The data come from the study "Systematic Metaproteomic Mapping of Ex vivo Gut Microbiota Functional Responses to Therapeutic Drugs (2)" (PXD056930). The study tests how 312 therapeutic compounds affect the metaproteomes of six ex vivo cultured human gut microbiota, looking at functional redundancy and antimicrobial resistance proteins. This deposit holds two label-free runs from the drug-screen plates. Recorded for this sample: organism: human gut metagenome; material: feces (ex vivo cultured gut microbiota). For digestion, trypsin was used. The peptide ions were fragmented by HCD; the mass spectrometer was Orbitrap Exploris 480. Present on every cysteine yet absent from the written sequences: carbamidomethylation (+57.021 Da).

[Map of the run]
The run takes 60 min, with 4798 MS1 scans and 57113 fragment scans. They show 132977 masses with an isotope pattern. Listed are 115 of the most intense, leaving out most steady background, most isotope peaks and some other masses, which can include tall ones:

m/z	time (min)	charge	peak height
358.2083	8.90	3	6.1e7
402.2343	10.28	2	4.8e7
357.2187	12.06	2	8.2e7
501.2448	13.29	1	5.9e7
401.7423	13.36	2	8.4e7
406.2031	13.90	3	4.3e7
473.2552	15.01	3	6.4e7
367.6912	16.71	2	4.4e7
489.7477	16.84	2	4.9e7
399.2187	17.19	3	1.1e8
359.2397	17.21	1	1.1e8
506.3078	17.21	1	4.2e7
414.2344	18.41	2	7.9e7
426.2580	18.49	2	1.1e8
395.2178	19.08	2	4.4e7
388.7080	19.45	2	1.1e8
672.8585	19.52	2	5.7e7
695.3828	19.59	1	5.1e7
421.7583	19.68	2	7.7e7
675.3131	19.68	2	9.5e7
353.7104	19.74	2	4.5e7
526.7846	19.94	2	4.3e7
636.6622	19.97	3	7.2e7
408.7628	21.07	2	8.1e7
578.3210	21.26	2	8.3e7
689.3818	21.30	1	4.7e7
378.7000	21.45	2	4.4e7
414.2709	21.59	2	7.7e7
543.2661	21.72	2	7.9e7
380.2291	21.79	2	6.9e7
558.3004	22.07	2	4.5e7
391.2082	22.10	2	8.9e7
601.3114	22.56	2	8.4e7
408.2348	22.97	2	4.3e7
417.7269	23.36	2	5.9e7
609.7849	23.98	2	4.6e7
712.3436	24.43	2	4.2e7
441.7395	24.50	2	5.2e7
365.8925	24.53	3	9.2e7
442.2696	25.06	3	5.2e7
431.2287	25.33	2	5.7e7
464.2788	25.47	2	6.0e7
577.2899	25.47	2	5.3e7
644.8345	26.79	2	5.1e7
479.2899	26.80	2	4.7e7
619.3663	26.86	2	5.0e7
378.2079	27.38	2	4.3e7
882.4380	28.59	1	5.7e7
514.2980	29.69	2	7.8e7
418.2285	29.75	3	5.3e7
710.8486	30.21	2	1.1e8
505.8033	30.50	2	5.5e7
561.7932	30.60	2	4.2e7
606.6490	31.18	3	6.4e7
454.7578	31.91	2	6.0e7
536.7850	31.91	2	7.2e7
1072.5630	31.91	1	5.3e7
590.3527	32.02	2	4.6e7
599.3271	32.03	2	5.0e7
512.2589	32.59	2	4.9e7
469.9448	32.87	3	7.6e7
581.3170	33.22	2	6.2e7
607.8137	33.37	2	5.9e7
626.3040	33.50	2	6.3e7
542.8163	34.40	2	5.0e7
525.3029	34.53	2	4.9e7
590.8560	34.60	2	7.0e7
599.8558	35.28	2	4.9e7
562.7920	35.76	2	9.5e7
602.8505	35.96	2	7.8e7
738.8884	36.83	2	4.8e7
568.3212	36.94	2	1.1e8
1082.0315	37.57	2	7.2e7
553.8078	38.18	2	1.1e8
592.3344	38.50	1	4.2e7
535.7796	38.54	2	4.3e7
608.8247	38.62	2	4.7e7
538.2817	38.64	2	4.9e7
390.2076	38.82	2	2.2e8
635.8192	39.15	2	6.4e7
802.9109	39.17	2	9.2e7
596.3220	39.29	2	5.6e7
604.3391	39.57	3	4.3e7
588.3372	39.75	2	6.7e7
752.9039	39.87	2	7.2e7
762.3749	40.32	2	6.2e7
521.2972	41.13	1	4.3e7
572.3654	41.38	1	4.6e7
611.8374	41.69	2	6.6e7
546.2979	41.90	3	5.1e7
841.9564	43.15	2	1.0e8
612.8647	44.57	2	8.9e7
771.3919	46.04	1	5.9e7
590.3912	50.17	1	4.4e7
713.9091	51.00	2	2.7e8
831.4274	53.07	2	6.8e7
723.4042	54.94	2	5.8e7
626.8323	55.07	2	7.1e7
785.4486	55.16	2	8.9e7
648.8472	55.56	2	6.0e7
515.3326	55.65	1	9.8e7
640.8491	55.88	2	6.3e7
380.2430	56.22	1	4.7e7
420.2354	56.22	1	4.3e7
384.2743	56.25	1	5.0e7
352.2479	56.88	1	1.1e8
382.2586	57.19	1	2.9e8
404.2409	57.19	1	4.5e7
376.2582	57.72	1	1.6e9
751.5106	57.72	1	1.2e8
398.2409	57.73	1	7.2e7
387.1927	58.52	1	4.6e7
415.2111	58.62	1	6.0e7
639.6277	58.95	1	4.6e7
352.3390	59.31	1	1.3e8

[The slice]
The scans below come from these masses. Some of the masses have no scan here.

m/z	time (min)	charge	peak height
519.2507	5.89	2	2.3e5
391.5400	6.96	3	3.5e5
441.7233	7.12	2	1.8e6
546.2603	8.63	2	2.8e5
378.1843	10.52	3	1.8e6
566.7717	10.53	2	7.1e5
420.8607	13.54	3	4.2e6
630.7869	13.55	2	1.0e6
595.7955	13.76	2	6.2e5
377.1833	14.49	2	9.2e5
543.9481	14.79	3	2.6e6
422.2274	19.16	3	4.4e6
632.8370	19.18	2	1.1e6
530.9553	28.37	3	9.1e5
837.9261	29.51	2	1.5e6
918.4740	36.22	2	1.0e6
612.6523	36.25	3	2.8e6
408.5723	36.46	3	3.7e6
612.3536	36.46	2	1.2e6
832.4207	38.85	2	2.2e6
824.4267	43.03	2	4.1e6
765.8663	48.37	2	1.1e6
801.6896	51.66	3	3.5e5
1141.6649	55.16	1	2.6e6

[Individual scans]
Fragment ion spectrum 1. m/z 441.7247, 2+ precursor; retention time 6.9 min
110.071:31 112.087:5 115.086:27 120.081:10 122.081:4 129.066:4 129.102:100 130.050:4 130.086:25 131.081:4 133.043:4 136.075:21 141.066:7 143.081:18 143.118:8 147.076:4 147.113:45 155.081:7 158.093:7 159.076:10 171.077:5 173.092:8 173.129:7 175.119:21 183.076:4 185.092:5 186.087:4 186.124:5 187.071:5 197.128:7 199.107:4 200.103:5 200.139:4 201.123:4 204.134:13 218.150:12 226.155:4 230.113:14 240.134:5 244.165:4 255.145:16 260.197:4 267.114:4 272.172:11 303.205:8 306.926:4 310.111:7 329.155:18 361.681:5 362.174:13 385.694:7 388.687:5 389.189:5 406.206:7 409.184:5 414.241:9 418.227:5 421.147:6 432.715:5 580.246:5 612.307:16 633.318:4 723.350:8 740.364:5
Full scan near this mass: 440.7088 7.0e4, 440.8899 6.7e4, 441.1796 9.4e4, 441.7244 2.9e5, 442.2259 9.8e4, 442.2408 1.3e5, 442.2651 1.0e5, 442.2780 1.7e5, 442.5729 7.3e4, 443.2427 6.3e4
Matched peaks: y1 = 147.113, y2 = 204.134, y3 = 303.205, y4 = 418.227, y6 = 612.307, y7 = 740.364, y8++ = 406.206, b2 = 143.081, b6 = 580.246, y1-H2O = 129.102, y1-NH3 = 130.086, y2-H2O = 186.124, y7-H2O++ = 361.681, y7-NH3++ = 362.174, a2 = 115.086, precursor-H2O++ = 432.715, internal GHD = 310.111, internal GHDV = 409.184, imm(H) = 110.071
What it could be:
1) AAQGHDVGK 99%

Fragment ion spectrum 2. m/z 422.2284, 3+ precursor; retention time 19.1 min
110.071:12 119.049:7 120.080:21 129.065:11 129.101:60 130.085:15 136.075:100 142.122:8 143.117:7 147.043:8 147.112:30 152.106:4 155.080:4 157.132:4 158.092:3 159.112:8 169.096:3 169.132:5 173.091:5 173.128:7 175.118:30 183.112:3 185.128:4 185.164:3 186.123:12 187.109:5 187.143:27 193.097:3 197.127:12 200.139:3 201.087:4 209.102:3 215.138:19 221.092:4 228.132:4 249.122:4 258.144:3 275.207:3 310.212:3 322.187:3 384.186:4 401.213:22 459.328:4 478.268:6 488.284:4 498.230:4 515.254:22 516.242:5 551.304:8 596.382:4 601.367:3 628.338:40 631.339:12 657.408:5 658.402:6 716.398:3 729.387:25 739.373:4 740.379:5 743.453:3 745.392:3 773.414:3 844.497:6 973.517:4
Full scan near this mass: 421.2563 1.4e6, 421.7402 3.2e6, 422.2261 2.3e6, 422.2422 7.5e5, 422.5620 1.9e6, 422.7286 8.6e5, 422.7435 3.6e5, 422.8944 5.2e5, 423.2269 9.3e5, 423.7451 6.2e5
Matched peaks: y1 = 147.112, y2 = 275.207, y4 = 459.328, y5 = 596.382, y6 = 743.453, y7 = 844.497, y10++ = 551.304, b2 = 221.092, y1-H2O = 129.101, y1-NH3 = 130.085, y8-H2O++ = 478.268, a2 = 193.097, internal HAL = 322.187, imm(H) = 110.071, imm(F) = 120.080, imm(Y) = 136.075
What it could be:
1) YGAETFHALKK 99%

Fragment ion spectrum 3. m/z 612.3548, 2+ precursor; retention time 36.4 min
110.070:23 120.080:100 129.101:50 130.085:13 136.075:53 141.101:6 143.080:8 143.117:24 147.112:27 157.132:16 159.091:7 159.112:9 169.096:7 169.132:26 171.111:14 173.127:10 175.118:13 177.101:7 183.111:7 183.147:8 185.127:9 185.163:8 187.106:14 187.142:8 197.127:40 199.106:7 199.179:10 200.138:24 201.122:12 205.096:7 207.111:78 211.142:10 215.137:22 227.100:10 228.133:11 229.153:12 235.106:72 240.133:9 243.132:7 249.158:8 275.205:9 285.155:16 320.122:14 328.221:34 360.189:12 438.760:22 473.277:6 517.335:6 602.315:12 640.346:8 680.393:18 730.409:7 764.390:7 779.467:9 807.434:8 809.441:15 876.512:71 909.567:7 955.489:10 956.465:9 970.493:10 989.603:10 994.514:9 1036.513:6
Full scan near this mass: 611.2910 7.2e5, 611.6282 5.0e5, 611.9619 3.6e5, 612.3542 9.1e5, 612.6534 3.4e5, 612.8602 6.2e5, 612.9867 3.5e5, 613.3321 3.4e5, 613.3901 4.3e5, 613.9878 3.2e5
Matched peaks: y1 = 147.112, y2 = 275.205, y4 = 517.335, y5 = 680.393, y6 = 779.467, y7 = 876.512, y7++ = 438.760, y8 = 989.603, b2 = 235.106, y1-H2O = 129.101, y1-NH3 = 130.085, a2 = 207.111, internal PV-CO = 169.132, internal LP-CO = 183.147, internal PV = 197.127, internal LP = 211.142, internal LE-CO = 215.137, internal LE = 243.132, internal PVY = 360.189, internal PVYLE = 602.315, internal PVYLEK = 730.409, imm(F) = 120.080, imm(Y) = 136.075
What it could be:
1) SFLPVYLEKK 99%

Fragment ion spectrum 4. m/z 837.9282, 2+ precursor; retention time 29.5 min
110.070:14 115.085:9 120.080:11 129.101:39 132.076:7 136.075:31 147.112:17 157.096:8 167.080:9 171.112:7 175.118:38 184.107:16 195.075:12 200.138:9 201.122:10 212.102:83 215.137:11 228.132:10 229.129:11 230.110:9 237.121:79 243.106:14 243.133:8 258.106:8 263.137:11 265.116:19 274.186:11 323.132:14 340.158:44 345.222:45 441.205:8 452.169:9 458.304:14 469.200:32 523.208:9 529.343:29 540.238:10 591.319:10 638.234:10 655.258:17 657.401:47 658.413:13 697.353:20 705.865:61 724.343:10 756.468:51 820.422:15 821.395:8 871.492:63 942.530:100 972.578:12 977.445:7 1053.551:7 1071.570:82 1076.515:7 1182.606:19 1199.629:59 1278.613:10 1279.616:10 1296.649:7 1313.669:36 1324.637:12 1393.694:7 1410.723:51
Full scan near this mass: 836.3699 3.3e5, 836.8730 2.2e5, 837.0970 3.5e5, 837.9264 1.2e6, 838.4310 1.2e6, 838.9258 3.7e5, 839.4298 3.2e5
Matched peaks: y1 = 175.118, y2 = 274.186, y3 = 345.222, y4 = 458.304, y5 = 529.343, y6 = 657.401, y7 = 756.468, y8 = 871.492, y9 = 942.530, y10 = 1071.570, y11 = 1199.629, y12 = 1313.669, y13 = 1410.723, y13++ = 705.865, b2 = 265.116, y11-NH3 = 1182.606, y11-H2O++ = 591.319, y12-NH3 = 1296.649, y13-NH3 = 1393.694, y13-NH3++ = 697.353, a2 = 237.121, internal AV = 171.112, internal PN-CO = 184.107, internal VQ-CO = 200.138, internal PN = 212.102, internal VQ = 228.132, internal QE-CO = 230.110, internal NQ = 243.106, internal QE = 258.106, internal PNQ = 340.158, internal PNQE = 469.200, internal PNQEA = 540.238, imm(Y) = 136.075
What it could be:
1) TYPNQEADVQAIAVR 99%

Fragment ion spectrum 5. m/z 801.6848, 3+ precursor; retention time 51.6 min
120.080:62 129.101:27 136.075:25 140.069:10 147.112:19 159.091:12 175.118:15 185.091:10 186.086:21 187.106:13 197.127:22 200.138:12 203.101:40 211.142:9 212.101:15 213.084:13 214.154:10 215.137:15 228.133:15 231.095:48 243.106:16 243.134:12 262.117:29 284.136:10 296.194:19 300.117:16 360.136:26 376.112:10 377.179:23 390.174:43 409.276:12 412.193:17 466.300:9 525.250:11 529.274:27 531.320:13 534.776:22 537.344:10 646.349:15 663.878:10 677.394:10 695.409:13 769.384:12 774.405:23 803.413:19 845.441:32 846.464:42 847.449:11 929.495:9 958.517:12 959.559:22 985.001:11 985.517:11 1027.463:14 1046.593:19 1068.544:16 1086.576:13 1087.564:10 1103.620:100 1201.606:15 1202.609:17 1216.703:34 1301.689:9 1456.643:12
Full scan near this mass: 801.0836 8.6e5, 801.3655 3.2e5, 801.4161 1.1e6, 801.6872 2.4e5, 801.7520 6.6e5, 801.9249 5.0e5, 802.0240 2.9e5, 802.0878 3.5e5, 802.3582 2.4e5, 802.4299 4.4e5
Matched peaks: none made
What it could be: unidentified

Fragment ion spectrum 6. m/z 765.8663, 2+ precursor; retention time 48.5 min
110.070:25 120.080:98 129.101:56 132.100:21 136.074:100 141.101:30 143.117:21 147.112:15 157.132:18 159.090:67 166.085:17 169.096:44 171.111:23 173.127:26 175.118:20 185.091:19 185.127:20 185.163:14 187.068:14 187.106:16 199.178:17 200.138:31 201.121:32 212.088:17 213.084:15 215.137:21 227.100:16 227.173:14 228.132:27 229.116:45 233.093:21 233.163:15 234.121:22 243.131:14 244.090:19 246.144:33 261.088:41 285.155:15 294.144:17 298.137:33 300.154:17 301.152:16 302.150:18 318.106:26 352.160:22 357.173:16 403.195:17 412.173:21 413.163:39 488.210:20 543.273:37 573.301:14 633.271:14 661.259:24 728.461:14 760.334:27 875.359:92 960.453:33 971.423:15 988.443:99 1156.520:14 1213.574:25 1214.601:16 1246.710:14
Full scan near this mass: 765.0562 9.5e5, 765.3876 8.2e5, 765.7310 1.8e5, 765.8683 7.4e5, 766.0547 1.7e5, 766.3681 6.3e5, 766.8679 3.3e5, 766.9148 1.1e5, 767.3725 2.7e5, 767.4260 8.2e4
Matched peaks: y1 = 132.100, y2 = 246.144, y5 = 543.273, b6 = 760.334, b7 = 875.359, b8 = 988.443, y2-H2O = 228.132, y2-NH3 = 229.116, y3-H2O = 357.173, b8-NH3 = 971.423, a2 = 234.121, a8 = 960.453, internal PAE = 298.137, internal DHV = 352.160, imm(H) = 110.070, imm(F) = 120.080
What it could be:
1) NFFDHVDIPAENI 99%

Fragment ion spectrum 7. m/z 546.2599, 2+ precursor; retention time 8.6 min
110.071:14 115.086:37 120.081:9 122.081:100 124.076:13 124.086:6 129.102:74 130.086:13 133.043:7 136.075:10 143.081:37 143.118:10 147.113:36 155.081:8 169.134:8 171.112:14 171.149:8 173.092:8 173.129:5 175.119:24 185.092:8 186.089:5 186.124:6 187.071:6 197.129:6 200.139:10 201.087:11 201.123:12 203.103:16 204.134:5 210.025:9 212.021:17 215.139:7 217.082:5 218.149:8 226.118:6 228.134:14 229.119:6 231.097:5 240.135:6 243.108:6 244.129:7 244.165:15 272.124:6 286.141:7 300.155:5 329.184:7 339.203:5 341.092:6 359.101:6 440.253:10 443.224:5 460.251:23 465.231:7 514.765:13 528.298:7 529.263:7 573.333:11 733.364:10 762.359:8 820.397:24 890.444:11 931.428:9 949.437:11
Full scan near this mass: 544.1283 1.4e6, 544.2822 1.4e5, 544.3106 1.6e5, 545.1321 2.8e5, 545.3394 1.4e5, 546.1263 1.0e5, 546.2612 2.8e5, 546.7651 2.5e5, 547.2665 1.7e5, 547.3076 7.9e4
Matched peaks: y1 = 147.113, y2 = 218.149, y4 = 460.251, y5 = 573.333, y6 = 733.364, y7 = 820.397, y8 = 949.437, b2 = 143.081, b3 = 272.124, y1-H2O = 129.102, y1-NH3 = 130.086, y2-H2O = 200.139, y2-NH3 = 201.123, y3-NH3 = 329.184, y4-NH3 = 443.224, y8-H2O = 931.428, a2 = 115.086, a3 = 244.129, imm(C(cam)) = 133.043
What it could be:
1) AAESCINQAK 99%

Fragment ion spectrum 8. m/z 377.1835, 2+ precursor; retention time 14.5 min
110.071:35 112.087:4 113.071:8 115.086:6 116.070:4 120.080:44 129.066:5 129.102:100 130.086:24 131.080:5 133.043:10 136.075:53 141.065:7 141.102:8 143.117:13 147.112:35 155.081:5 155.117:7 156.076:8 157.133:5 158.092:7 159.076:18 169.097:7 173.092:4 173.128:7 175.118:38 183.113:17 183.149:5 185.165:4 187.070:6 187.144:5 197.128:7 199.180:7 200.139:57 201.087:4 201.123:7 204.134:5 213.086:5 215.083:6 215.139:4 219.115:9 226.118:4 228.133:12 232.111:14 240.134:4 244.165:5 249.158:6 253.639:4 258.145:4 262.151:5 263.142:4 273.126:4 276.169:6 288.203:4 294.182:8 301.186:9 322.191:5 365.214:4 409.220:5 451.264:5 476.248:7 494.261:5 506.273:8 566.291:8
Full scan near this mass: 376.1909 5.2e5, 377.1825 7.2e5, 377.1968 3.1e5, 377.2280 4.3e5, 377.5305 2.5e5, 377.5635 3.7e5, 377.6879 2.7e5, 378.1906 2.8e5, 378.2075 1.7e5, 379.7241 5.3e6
Matched peaks: none made
What it could be: unassigned

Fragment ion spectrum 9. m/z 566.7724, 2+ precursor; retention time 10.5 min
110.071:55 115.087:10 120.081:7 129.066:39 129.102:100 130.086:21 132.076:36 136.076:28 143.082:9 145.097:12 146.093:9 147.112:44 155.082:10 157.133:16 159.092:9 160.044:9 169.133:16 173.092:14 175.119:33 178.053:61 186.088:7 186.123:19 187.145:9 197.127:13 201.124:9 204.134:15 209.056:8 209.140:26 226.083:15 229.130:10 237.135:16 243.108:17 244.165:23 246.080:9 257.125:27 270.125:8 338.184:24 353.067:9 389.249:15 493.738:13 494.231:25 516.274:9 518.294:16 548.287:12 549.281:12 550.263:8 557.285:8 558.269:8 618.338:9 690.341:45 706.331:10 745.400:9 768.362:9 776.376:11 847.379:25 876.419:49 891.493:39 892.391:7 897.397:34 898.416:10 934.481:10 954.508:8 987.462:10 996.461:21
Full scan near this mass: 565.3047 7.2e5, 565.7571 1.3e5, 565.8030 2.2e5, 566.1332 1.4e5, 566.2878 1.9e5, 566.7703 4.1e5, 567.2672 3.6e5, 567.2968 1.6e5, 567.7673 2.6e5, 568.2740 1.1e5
Matched peaks: y1 = 147.112, y2 = 204.134, y4 = 389.249, y5 = 518.294, y7 = 690.341, y8 = 876.419, b2 = 129.066, b3 = 257.125, y1-H2O = 129.102, y1-NH3 = 130.086, y2-H2O = 186.123, y9-H2O++ = 493.738, y9-NH3++ = 494.231, a3 = 229.130, imm(W) = 159.092
What it could be:
1) GAQWGDEGKGK 99%

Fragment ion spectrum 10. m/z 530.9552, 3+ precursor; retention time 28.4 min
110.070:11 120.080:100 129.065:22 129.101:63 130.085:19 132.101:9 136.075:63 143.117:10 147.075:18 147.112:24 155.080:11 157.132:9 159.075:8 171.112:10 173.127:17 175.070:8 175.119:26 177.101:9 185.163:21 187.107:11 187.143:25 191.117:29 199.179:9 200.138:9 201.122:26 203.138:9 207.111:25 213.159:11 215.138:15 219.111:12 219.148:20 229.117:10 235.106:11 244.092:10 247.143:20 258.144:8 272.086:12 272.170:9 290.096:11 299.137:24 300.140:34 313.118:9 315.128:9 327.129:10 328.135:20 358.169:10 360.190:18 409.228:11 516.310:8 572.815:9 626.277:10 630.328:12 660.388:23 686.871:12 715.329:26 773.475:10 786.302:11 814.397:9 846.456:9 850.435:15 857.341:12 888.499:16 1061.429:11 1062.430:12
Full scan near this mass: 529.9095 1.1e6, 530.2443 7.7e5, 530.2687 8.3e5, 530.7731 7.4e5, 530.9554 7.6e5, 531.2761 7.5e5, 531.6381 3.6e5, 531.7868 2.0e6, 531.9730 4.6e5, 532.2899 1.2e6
Matched peaks: y1 = 175.119, y4 = 516.310, y9++ = 572.815, y10++ = 630.328, y11++ = 686.871, b2 = 219.111, a2 = 191.117, imm(F) = 120.080
What it could be:
1) AFLDKDEQKDLLR 90%

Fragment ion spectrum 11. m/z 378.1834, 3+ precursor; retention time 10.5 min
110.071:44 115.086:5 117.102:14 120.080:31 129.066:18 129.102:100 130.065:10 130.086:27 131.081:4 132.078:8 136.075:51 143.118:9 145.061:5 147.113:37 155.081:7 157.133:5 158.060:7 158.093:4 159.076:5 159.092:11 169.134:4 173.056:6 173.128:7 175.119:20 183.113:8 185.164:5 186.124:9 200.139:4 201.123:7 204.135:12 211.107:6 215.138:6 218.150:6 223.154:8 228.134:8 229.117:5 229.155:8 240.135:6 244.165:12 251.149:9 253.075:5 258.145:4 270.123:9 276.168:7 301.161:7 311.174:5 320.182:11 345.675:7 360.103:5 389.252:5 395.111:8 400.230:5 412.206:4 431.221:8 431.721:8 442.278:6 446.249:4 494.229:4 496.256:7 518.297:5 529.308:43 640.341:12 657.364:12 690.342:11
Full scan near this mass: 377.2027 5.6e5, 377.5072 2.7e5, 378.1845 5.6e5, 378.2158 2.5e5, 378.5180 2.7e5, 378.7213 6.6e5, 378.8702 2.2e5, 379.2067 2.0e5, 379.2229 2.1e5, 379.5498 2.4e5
The same neutral mass as scan 9, in a different charge state and at about the same time. Recurring here: scan 9's b2, y1, y2, y4, y5 and y7.
Matched peaks: y1 = 147.113, y2 = 204.135, y4 = 389.252, y5 = 518.297, y7 = 690.342, y7++ = 345.675, b2 = 129.066, y1-H2O = 129.102, y1-NH3 = 130.086, y2-H2O = 186.124, y9-NH3++ = 494.229, imm(W) = 159.092
What it could be:
1) GAQWGDEGKGK 99%

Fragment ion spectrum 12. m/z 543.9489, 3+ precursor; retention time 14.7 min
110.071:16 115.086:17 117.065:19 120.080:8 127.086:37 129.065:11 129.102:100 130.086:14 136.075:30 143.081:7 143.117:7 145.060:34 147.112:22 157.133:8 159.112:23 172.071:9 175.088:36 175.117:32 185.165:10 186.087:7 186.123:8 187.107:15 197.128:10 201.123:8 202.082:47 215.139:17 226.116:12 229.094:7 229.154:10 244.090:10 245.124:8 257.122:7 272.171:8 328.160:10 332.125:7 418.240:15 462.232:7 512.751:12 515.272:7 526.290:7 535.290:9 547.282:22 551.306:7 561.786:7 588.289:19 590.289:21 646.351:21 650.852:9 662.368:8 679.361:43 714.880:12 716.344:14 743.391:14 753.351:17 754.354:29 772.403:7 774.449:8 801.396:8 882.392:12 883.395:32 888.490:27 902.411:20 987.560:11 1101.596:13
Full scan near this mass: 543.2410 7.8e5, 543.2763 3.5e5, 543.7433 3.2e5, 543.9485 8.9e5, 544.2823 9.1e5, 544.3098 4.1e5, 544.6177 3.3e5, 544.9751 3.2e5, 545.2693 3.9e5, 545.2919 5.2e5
Matched peaks: none made
What it could be: no reliable match

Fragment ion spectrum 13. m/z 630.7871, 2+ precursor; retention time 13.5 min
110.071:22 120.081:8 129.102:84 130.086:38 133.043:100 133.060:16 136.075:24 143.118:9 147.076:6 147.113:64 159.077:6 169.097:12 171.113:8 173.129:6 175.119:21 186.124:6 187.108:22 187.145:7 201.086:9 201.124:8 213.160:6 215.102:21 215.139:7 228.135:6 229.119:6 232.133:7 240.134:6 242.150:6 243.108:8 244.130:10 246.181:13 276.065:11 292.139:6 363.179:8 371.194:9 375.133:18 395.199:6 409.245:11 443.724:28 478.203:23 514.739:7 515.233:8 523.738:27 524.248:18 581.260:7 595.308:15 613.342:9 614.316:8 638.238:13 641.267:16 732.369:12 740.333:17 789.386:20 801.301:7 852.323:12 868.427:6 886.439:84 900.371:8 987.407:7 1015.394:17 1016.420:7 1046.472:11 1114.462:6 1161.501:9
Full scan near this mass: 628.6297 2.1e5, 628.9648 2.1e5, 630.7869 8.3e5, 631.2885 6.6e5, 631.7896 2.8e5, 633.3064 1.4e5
Matched peaks: y1 = 147.113, y2 = 246.181, y3 = 409.245, y5 = 595.308, y6 = 732.369, y7 = 789.386, y7++ = 395.199, y8 = 886.439, y8++ = 443.724, y9 = 1046.472, y9++ = 523.738, y10 = 1161.501, y10++ = 581.260, b2 = 215.102, b3 = 375.133, b8 = 852.323, b9 = 1015.394, b10 = 1114.462, y1-H2O = 129.102, y1-NH3 = 130.086, y8-H2O = 868.427, y9-H2O++ = 514.739, y9-NH3++ = 515.233, a2 = 187.108, internal DC = 276.065, internal PGH = 292.139, internal PGHA = 363.179, internal PGHAD = 478.203, internal PGHADY = 641.267, imm(H) = 110.071, imm(C(cam)) = 133.043, imm(Y) = 136.075
What it could be:
1) VDCPGHADYVK 99%

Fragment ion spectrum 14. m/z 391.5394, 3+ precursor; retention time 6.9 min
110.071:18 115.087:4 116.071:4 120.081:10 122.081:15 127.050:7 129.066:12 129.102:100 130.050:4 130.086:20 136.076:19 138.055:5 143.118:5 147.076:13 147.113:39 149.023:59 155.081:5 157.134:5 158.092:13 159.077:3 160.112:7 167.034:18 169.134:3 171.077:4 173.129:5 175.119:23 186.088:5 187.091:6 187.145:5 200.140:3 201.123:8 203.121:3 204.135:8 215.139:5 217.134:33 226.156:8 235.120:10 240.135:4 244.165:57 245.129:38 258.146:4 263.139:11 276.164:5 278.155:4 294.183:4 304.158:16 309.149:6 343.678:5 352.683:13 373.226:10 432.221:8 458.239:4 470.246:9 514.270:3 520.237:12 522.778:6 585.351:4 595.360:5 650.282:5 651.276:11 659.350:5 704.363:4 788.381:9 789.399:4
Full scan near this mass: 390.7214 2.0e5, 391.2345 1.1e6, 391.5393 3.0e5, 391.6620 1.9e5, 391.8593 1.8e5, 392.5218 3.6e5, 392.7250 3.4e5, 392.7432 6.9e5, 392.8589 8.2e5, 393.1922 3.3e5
Matched peaks: y1 = 175.119, y2 = 304.158, y3 = 432.221, y5 = 659.350, y6 = 788.381, y9++ = 522.778, b2 = 129.066, b3 = 186.088, b6 = 514.270, a3 = 158.092
What it could be:
1) GAGAKENIQER 80%

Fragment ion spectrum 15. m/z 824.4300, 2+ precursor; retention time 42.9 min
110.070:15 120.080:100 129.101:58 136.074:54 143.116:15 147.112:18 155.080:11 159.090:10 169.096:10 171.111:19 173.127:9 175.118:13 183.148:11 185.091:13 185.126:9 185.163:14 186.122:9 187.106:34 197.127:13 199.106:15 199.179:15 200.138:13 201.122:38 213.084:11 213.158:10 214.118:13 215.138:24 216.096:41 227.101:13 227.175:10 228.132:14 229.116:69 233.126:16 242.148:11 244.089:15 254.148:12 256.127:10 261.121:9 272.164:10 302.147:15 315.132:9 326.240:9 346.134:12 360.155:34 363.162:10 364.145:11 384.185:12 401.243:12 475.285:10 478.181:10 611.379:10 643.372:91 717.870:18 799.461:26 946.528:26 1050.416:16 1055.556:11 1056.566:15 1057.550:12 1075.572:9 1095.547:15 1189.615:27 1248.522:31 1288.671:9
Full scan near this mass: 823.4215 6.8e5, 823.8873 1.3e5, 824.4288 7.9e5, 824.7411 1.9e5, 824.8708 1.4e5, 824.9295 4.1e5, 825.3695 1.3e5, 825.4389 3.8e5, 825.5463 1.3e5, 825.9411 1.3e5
Matched peaks: y1 = 147.112, y4 = 475.285, y6 = 643.372, y8 = 799.461, y9 = 946.528, y10 = 1075.572, y11 = 1189.615, y12 = 1288.671, b2 = 229.116, b3 = 360.155, y1-H2O = 129.101, y10-H2O = 1057.550, a2 = 201.122, internal GVP = 254.148, internal PAS = 256.127, internal PASQ = 384.185, imm(F) = 120.080
What it could be:
1) DLMVNEFGVPASQLK 90%

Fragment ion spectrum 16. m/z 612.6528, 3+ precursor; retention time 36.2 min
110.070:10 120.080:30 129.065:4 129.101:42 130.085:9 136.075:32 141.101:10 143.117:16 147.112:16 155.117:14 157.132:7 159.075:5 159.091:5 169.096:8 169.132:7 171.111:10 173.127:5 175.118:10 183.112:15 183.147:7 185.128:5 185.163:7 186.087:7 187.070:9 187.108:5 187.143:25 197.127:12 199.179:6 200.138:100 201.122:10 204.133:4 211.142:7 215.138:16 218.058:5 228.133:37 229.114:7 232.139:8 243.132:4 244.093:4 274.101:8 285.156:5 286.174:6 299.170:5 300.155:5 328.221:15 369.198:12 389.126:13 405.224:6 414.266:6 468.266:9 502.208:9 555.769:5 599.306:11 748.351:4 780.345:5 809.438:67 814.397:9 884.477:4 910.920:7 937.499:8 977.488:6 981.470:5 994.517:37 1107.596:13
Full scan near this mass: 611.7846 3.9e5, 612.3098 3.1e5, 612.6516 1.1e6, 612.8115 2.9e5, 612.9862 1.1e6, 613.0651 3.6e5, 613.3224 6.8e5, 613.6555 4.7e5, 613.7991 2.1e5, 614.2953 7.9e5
Matched peaks: y1 = 175.118, y2 = 232.139, y3 = 369.198, y4 = 468.266, y5 = 599.306, y5++ = 300.155, y7 = 809.438, y7++ = 405.224, y8 = 937.499, y9 = 994.517, y10 = 1107.596, b2 = 228.133, y9-NH3 = 977.488, a2 = 200.138, internal IG-CO = 143.117, internal GE-CO = 159.075, internal IG = 171.111, internal PL-CO = 183.147, internal GQ = 186.087, internal GE = 187.070, internal PL = 211.142, internal EI-CO = 215.138, internal EI = 243.132, internal SGE = 274.101, internal IGQ = 299.170, internal DSGE = 389.126, imm(H) = 110.070
What it could be:
1) NIIDSGEIGQPLMVHGR 99%

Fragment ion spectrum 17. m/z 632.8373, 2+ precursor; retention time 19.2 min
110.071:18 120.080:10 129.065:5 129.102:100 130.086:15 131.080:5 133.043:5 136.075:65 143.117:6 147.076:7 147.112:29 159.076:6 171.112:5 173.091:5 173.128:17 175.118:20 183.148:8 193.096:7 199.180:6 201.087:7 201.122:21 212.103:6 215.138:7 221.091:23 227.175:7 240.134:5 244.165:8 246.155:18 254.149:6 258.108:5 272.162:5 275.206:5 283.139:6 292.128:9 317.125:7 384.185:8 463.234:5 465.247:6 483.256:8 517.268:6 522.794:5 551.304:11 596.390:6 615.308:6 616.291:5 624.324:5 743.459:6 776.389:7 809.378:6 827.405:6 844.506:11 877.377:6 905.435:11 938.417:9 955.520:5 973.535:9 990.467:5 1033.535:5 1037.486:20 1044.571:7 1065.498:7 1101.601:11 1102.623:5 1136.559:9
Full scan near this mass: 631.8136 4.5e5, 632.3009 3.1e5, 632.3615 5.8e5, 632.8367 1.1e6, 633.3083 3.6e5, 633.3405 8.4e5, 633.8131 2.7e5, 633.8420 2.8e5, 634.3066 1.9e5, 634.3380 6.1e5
The same neutral mass as scan 2, at another charge and at about the same time. Shared peaks include scan 2's b2, y1, y2, y5, y6, y7 and y10++.
Matched peaks: y1 = 147.112, y2 = 275.206, y5 = 596.390, y6 = 743.459, y7 = 844.506, y8 = 973.535, y9 = 1044.571, y9++ = 522.794, y10 = 1101.601, y10++ = 551.304, b2 = 221.091, b3 = 292.128, b8 = 877.377, b9 = 990.467, y1-H2O = 129.102, y1-NH3 = 130.086, y8-H2O = 955.520, a2 = 193.096, precursor-NH3++ = 624.324, internal GAE = 258.108, imm(H) = 110.071, imm(F) = 120.080, imm(Y) = 136.075
What it could be:
1) YGAETFHALKK 99%

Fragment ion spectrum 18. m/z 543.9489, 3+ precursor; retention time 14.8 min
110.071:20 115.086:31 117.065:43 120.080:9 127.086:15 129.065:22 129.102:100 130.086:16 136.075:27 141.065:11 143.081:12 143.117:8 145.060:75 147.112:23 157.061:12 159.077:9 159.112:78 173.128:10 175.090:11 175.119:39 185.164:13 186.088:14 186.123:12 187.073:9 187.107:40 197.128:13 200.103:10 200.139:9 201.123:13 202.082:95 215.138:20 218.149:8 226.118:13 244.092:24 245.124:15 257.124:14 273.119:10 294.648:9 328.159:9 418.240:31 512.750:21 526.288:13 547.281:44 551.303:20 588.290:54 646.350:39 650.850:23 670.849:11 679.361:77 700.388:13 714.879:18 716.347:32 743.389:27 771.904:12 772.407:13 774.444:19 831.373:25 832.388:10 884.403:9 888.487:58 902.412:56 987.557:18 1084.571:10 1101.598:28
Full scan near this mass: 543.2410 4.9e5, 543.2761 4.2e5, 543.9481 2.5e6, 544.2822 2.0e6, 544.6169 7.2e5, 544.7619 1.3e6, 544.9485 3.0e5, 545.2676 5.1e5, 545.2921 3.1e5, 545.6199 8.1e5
Matched peaks: none made
What it could be: none found

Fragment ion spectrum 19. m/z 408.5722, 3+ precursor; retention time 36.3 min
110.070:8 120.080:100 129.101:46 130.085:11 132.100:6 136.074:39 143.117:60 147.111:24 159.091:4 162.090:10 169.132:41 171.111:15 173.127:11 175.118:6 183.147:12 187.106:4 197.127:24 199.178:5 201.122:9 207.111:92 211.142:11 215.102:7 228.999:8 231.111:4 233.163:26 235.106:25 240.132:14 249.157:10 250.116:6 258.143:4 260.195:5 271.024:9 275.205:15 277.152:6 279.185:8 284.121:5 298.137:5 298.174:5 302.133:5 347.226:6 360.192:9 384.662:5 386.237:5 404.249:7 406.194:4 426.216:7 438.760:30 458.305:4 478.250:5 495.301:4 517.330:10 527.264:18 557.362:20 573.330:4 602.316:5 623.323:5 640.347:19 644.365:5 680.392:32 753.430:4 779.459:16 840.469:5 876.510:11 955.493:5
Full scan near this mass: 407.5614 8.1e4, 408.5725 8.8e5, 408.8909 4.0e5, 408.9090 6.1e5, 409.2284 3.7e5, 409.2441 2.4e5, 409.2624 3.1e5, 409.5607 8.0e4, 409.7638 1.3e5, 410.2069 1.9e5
The same neutral mass as scan 3, at another charge and at about the same time. Shared peaks include that scan's b2, y1, y2, y4, y5, y6, y7 and y7++.
Matched peaks: y1 = 147.111, y2 = 275.205, y3 = 404.249, y4 = 517.330, y5 = 680.392, y6 = 779.459, y7 = 876.510, y7++ = 438.760, y8++ = 495.301, b2 = 235.106, y1-H2O = 129.101, y1-NH3 = 130.085, y3-H2O = 386.237, a2 = 207.111, internal PV-CO = 169.132, internal LP-CO = 183.147, internal PV = 197.127, internal LP = 211.142, internal EK-H2O = 240.132, internal YL-CO = 249.157, internal EK = 258.143, internal YL = 277.152, internal PVY = 360.192, internal YLE = 406.194, internal PVYLE = 602.316, imm(F) = 120.080, imm(Y) = 136.074
What it could be:
1) SFLPVYLEKK 99%

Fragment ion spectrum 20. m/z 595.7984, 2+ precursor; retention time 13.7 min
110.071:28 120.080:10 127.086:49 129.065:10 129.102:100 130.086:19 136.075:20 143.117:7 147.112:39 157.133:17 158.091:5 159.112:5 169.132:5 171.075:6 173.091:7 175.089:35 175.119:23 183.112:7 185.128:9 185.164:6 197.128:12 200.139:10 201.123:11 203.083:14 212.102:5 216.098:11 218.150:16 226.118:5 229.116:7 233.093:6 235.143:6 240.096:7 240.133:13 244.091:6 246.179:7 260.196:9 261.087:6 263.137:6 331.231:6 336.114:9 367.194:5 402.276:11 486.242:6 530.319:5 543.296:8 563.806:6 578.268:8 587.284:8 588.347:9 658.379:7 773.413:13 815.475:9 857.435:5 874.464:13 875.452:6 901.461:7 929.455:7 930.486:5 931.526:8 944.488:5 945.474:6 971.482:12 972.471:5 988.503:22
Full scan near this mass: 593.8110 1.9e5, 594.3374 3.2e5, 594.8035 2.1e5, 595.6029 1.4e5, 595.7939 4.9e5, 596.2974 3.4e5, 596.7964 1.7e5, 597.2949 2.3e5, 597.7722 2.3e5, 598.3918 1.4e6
Matched peaks: y1 = 147.112, y2 = 218.150, y3 = 331.231, y4 = 402.276, y5 = 530.319, y6 = 658.379, y7 = 773.413, y8 = 874.464, y9 = 988.503, b2 = 203.083, y1-H2O = 129.102, y1-NH3 = 130.086, y2-H2O = 200.139, y2-NH3 = 201.123, y8-NH3 = 857.435, y9-NH3 = 971.482, y9-NH3++ = 486.242, a2 = 175.089, precursor-NH3++ = 587.284
What it could be:
1) AMNTDQQALAK 99%

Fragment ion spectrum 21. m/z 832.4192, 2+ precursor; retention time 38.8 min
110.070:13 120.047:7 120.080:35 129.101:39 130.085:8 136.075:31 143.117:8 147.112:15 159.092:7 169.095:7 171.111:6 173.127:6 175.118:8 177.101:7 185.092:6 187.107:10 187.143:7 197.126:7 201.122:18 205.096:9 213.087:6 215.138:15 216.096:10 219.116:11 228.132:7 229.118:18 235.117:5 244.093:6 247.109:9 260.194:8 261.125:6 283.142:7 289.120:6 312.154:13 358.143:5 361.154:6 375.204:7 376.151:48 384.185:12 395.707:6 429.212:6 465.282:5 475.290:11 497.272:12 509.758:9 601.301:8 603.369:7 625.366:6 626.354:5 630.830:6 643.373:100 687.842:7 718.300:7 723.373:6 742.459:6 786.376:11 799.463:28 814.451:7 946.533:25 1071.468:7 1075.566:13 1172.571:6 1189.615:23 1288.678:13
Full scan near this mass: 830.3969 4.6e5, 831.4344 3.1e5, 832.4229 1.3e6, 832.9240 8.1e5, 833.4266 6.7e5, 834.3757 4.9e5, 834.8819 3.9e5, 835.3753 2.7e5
Compared with scan 15, this peptide measures about 15.98 Da heavier. The peaks in common include that scan's y1, y4, y6, y8, y9, y10, y11 and y12.
Matched peaks: y1 = 147.112, y2 = 260.194, y4 = 475.290, y6 = 643.373, y7 = 742.459, y8 = 799.463, y9 = 946.533, y10 = 1075.566, y11 = 1189.615, y12 = 1288.678, b2 = 229.118, b3 = 376.151, b6 = 718.300, y1-H2O = 129.101, y1-NH3 = 130.085, y6-H2O = 625.366, y6-NH3 = 626.354, y11-NH3 = 1172.571, b3-CH4SO = 312.154, b3-H2O = 358.143, a2 = 201.122, internal PA = 169.095, internal FG-CO = 177.101, internal VP = 197.126, internal FG = 205.096, internal SQ = 216.096, internal M[Oxidation]V-CO = 219.116, internal NE = 244.093, internal M[Oxidation]V = 247.109, internal LM[Oxidation] = 261.125, internal M[Oxidation]VN = 361.154, internal PASQ = 384.185, internal PASQL = 497.272, imm(F) = 120.080
What it could be:
1) DLM[Oxidation]VNEFGVPASQLK 99%

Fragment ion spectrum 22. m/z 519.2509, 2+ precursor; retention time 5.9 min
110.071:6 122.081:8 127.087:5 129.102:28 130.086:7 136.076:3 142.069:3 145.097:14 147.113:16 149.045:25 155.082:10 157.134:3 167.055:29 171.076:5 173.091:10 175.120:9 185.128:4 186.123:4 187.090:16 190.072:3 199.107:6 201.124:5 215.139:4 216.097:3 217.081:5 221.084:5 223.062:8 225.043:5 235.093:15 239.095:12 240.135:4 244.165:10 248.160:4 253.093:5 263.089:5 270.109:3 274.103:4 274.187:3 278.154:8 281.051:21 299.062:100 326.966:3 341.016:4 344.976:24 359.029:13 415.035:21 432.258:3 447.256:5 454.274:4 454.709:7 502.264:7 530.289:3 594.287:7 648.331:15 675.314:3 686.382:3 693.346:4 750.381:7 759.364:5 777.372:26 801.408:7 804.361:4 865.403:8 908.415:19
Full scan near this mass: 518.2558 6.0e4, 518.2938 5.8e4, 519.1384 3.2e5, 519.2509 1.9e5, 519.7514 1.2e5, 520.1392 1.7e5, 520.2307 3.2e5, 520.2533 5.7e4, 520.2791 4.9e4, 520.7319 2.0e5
Matched peaks: y1 = 147.113, y2 = 248.160, y4 = 447.256, y5 = 594.287, y6 = 693.346, y7 = 750.381, y8 = 865.403, b2 = 173.091, y1-H2O = 129.102, y1-NH3 = 130.086, y5-CH4SO = 530.289, y7-CH4SO = 686.382, y8-CH4SO = 801.408, b2-H2O = 155.082, b3-H2O = 270.109, a2 = 145.097
What it could be:
1) ATDGVM[Oxidation]AQTK 90%

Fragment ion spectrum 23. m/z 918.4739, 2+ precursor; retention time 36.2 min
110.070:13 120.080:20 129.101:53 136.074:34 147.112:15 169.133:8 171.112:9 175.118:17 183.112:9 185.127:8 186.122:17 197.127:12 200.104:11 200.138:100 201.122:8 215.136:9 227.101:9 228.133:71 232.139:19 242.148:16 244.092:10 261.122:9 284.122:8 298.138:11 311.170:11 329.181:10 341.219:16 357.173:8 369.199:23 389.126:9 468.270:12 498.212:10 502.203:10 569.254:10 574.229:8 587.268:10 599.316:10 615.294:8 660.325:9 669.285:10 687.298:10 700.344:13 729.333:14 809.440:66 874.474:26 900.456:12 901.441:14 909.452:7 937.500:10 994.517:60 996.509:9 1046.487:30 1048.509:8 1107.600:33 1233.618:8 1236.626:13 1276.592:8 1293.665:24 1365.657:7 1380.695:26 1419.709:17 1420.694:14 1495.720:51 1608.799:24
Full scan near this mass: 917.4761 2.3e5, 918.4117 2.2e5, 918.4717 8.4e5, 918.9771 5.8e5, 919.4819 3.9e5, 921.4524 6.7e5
The same neutral mass as scan 16, at another charge and at about the same time. Recurring here: that scan's y1, y2, y3, y4, y7, y8, y9 and y10.
Matched peaks: y1 = 175.118, y2 = 232.139, y3 = 369.199, y4 = 468.270, y7 = 809.440, y8 = 937.500, y9 = 994.517, y10 = 1107.600, y12 = 1293.665, y13 = 1380.695, y14 = 1495.720, y15 = 1608.799, b2 = 228.133, b3 = 341.219, b7 = 729.333, a2 = 200.138, internal IG = 171.112, internal GEIG = 357.173, internal DSGE = 389.126, imm(H) = 110.070
What it could be:
1) NIIDSGEIGQPLMVHGR 99%

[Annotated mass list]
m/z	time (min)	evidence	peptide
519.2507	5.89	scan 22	ATDGVM[Oxidation]AQTK
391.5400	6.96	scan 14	GAGAKENIQER (uncertain)
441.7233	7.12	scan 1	AAQGHDVGK
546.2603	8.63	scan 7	AAESCINQAK
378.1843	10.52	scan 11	GAQWGDEGKGK
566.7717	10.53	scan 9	GAQWGDEGKGK
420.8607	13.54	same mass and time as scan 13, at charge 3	VDCPGHADYVK
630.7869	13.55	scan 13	VDCPGHADYVK
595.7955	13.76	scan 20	AMNTDQQALAK
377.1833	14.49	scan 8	unassigned
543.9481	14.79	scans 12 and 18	unassigned
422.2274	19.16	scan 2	YGAETFHALKK
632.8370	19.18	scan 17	YGAETFHALKK
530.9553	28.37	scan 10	AFLDKDEQKDLLR
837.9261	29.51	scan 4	TYPNQEADVQAIAVR
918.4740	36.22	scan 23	NIIDSGEIGQPLMVHGR
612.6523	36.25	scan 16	NIIDSGEIGQPLMVHGR
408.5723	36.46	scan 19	SFLPVYLEKK
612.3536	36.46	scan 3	SFLPVYLEKK
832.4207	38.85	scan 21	DLM[Oxidation]VNEFGVPASQLK
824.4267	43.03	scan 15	DLMVNEFGVPASQLK
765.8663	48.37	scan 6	NFFDHVDIPAENI
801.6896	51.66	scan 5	unassigned
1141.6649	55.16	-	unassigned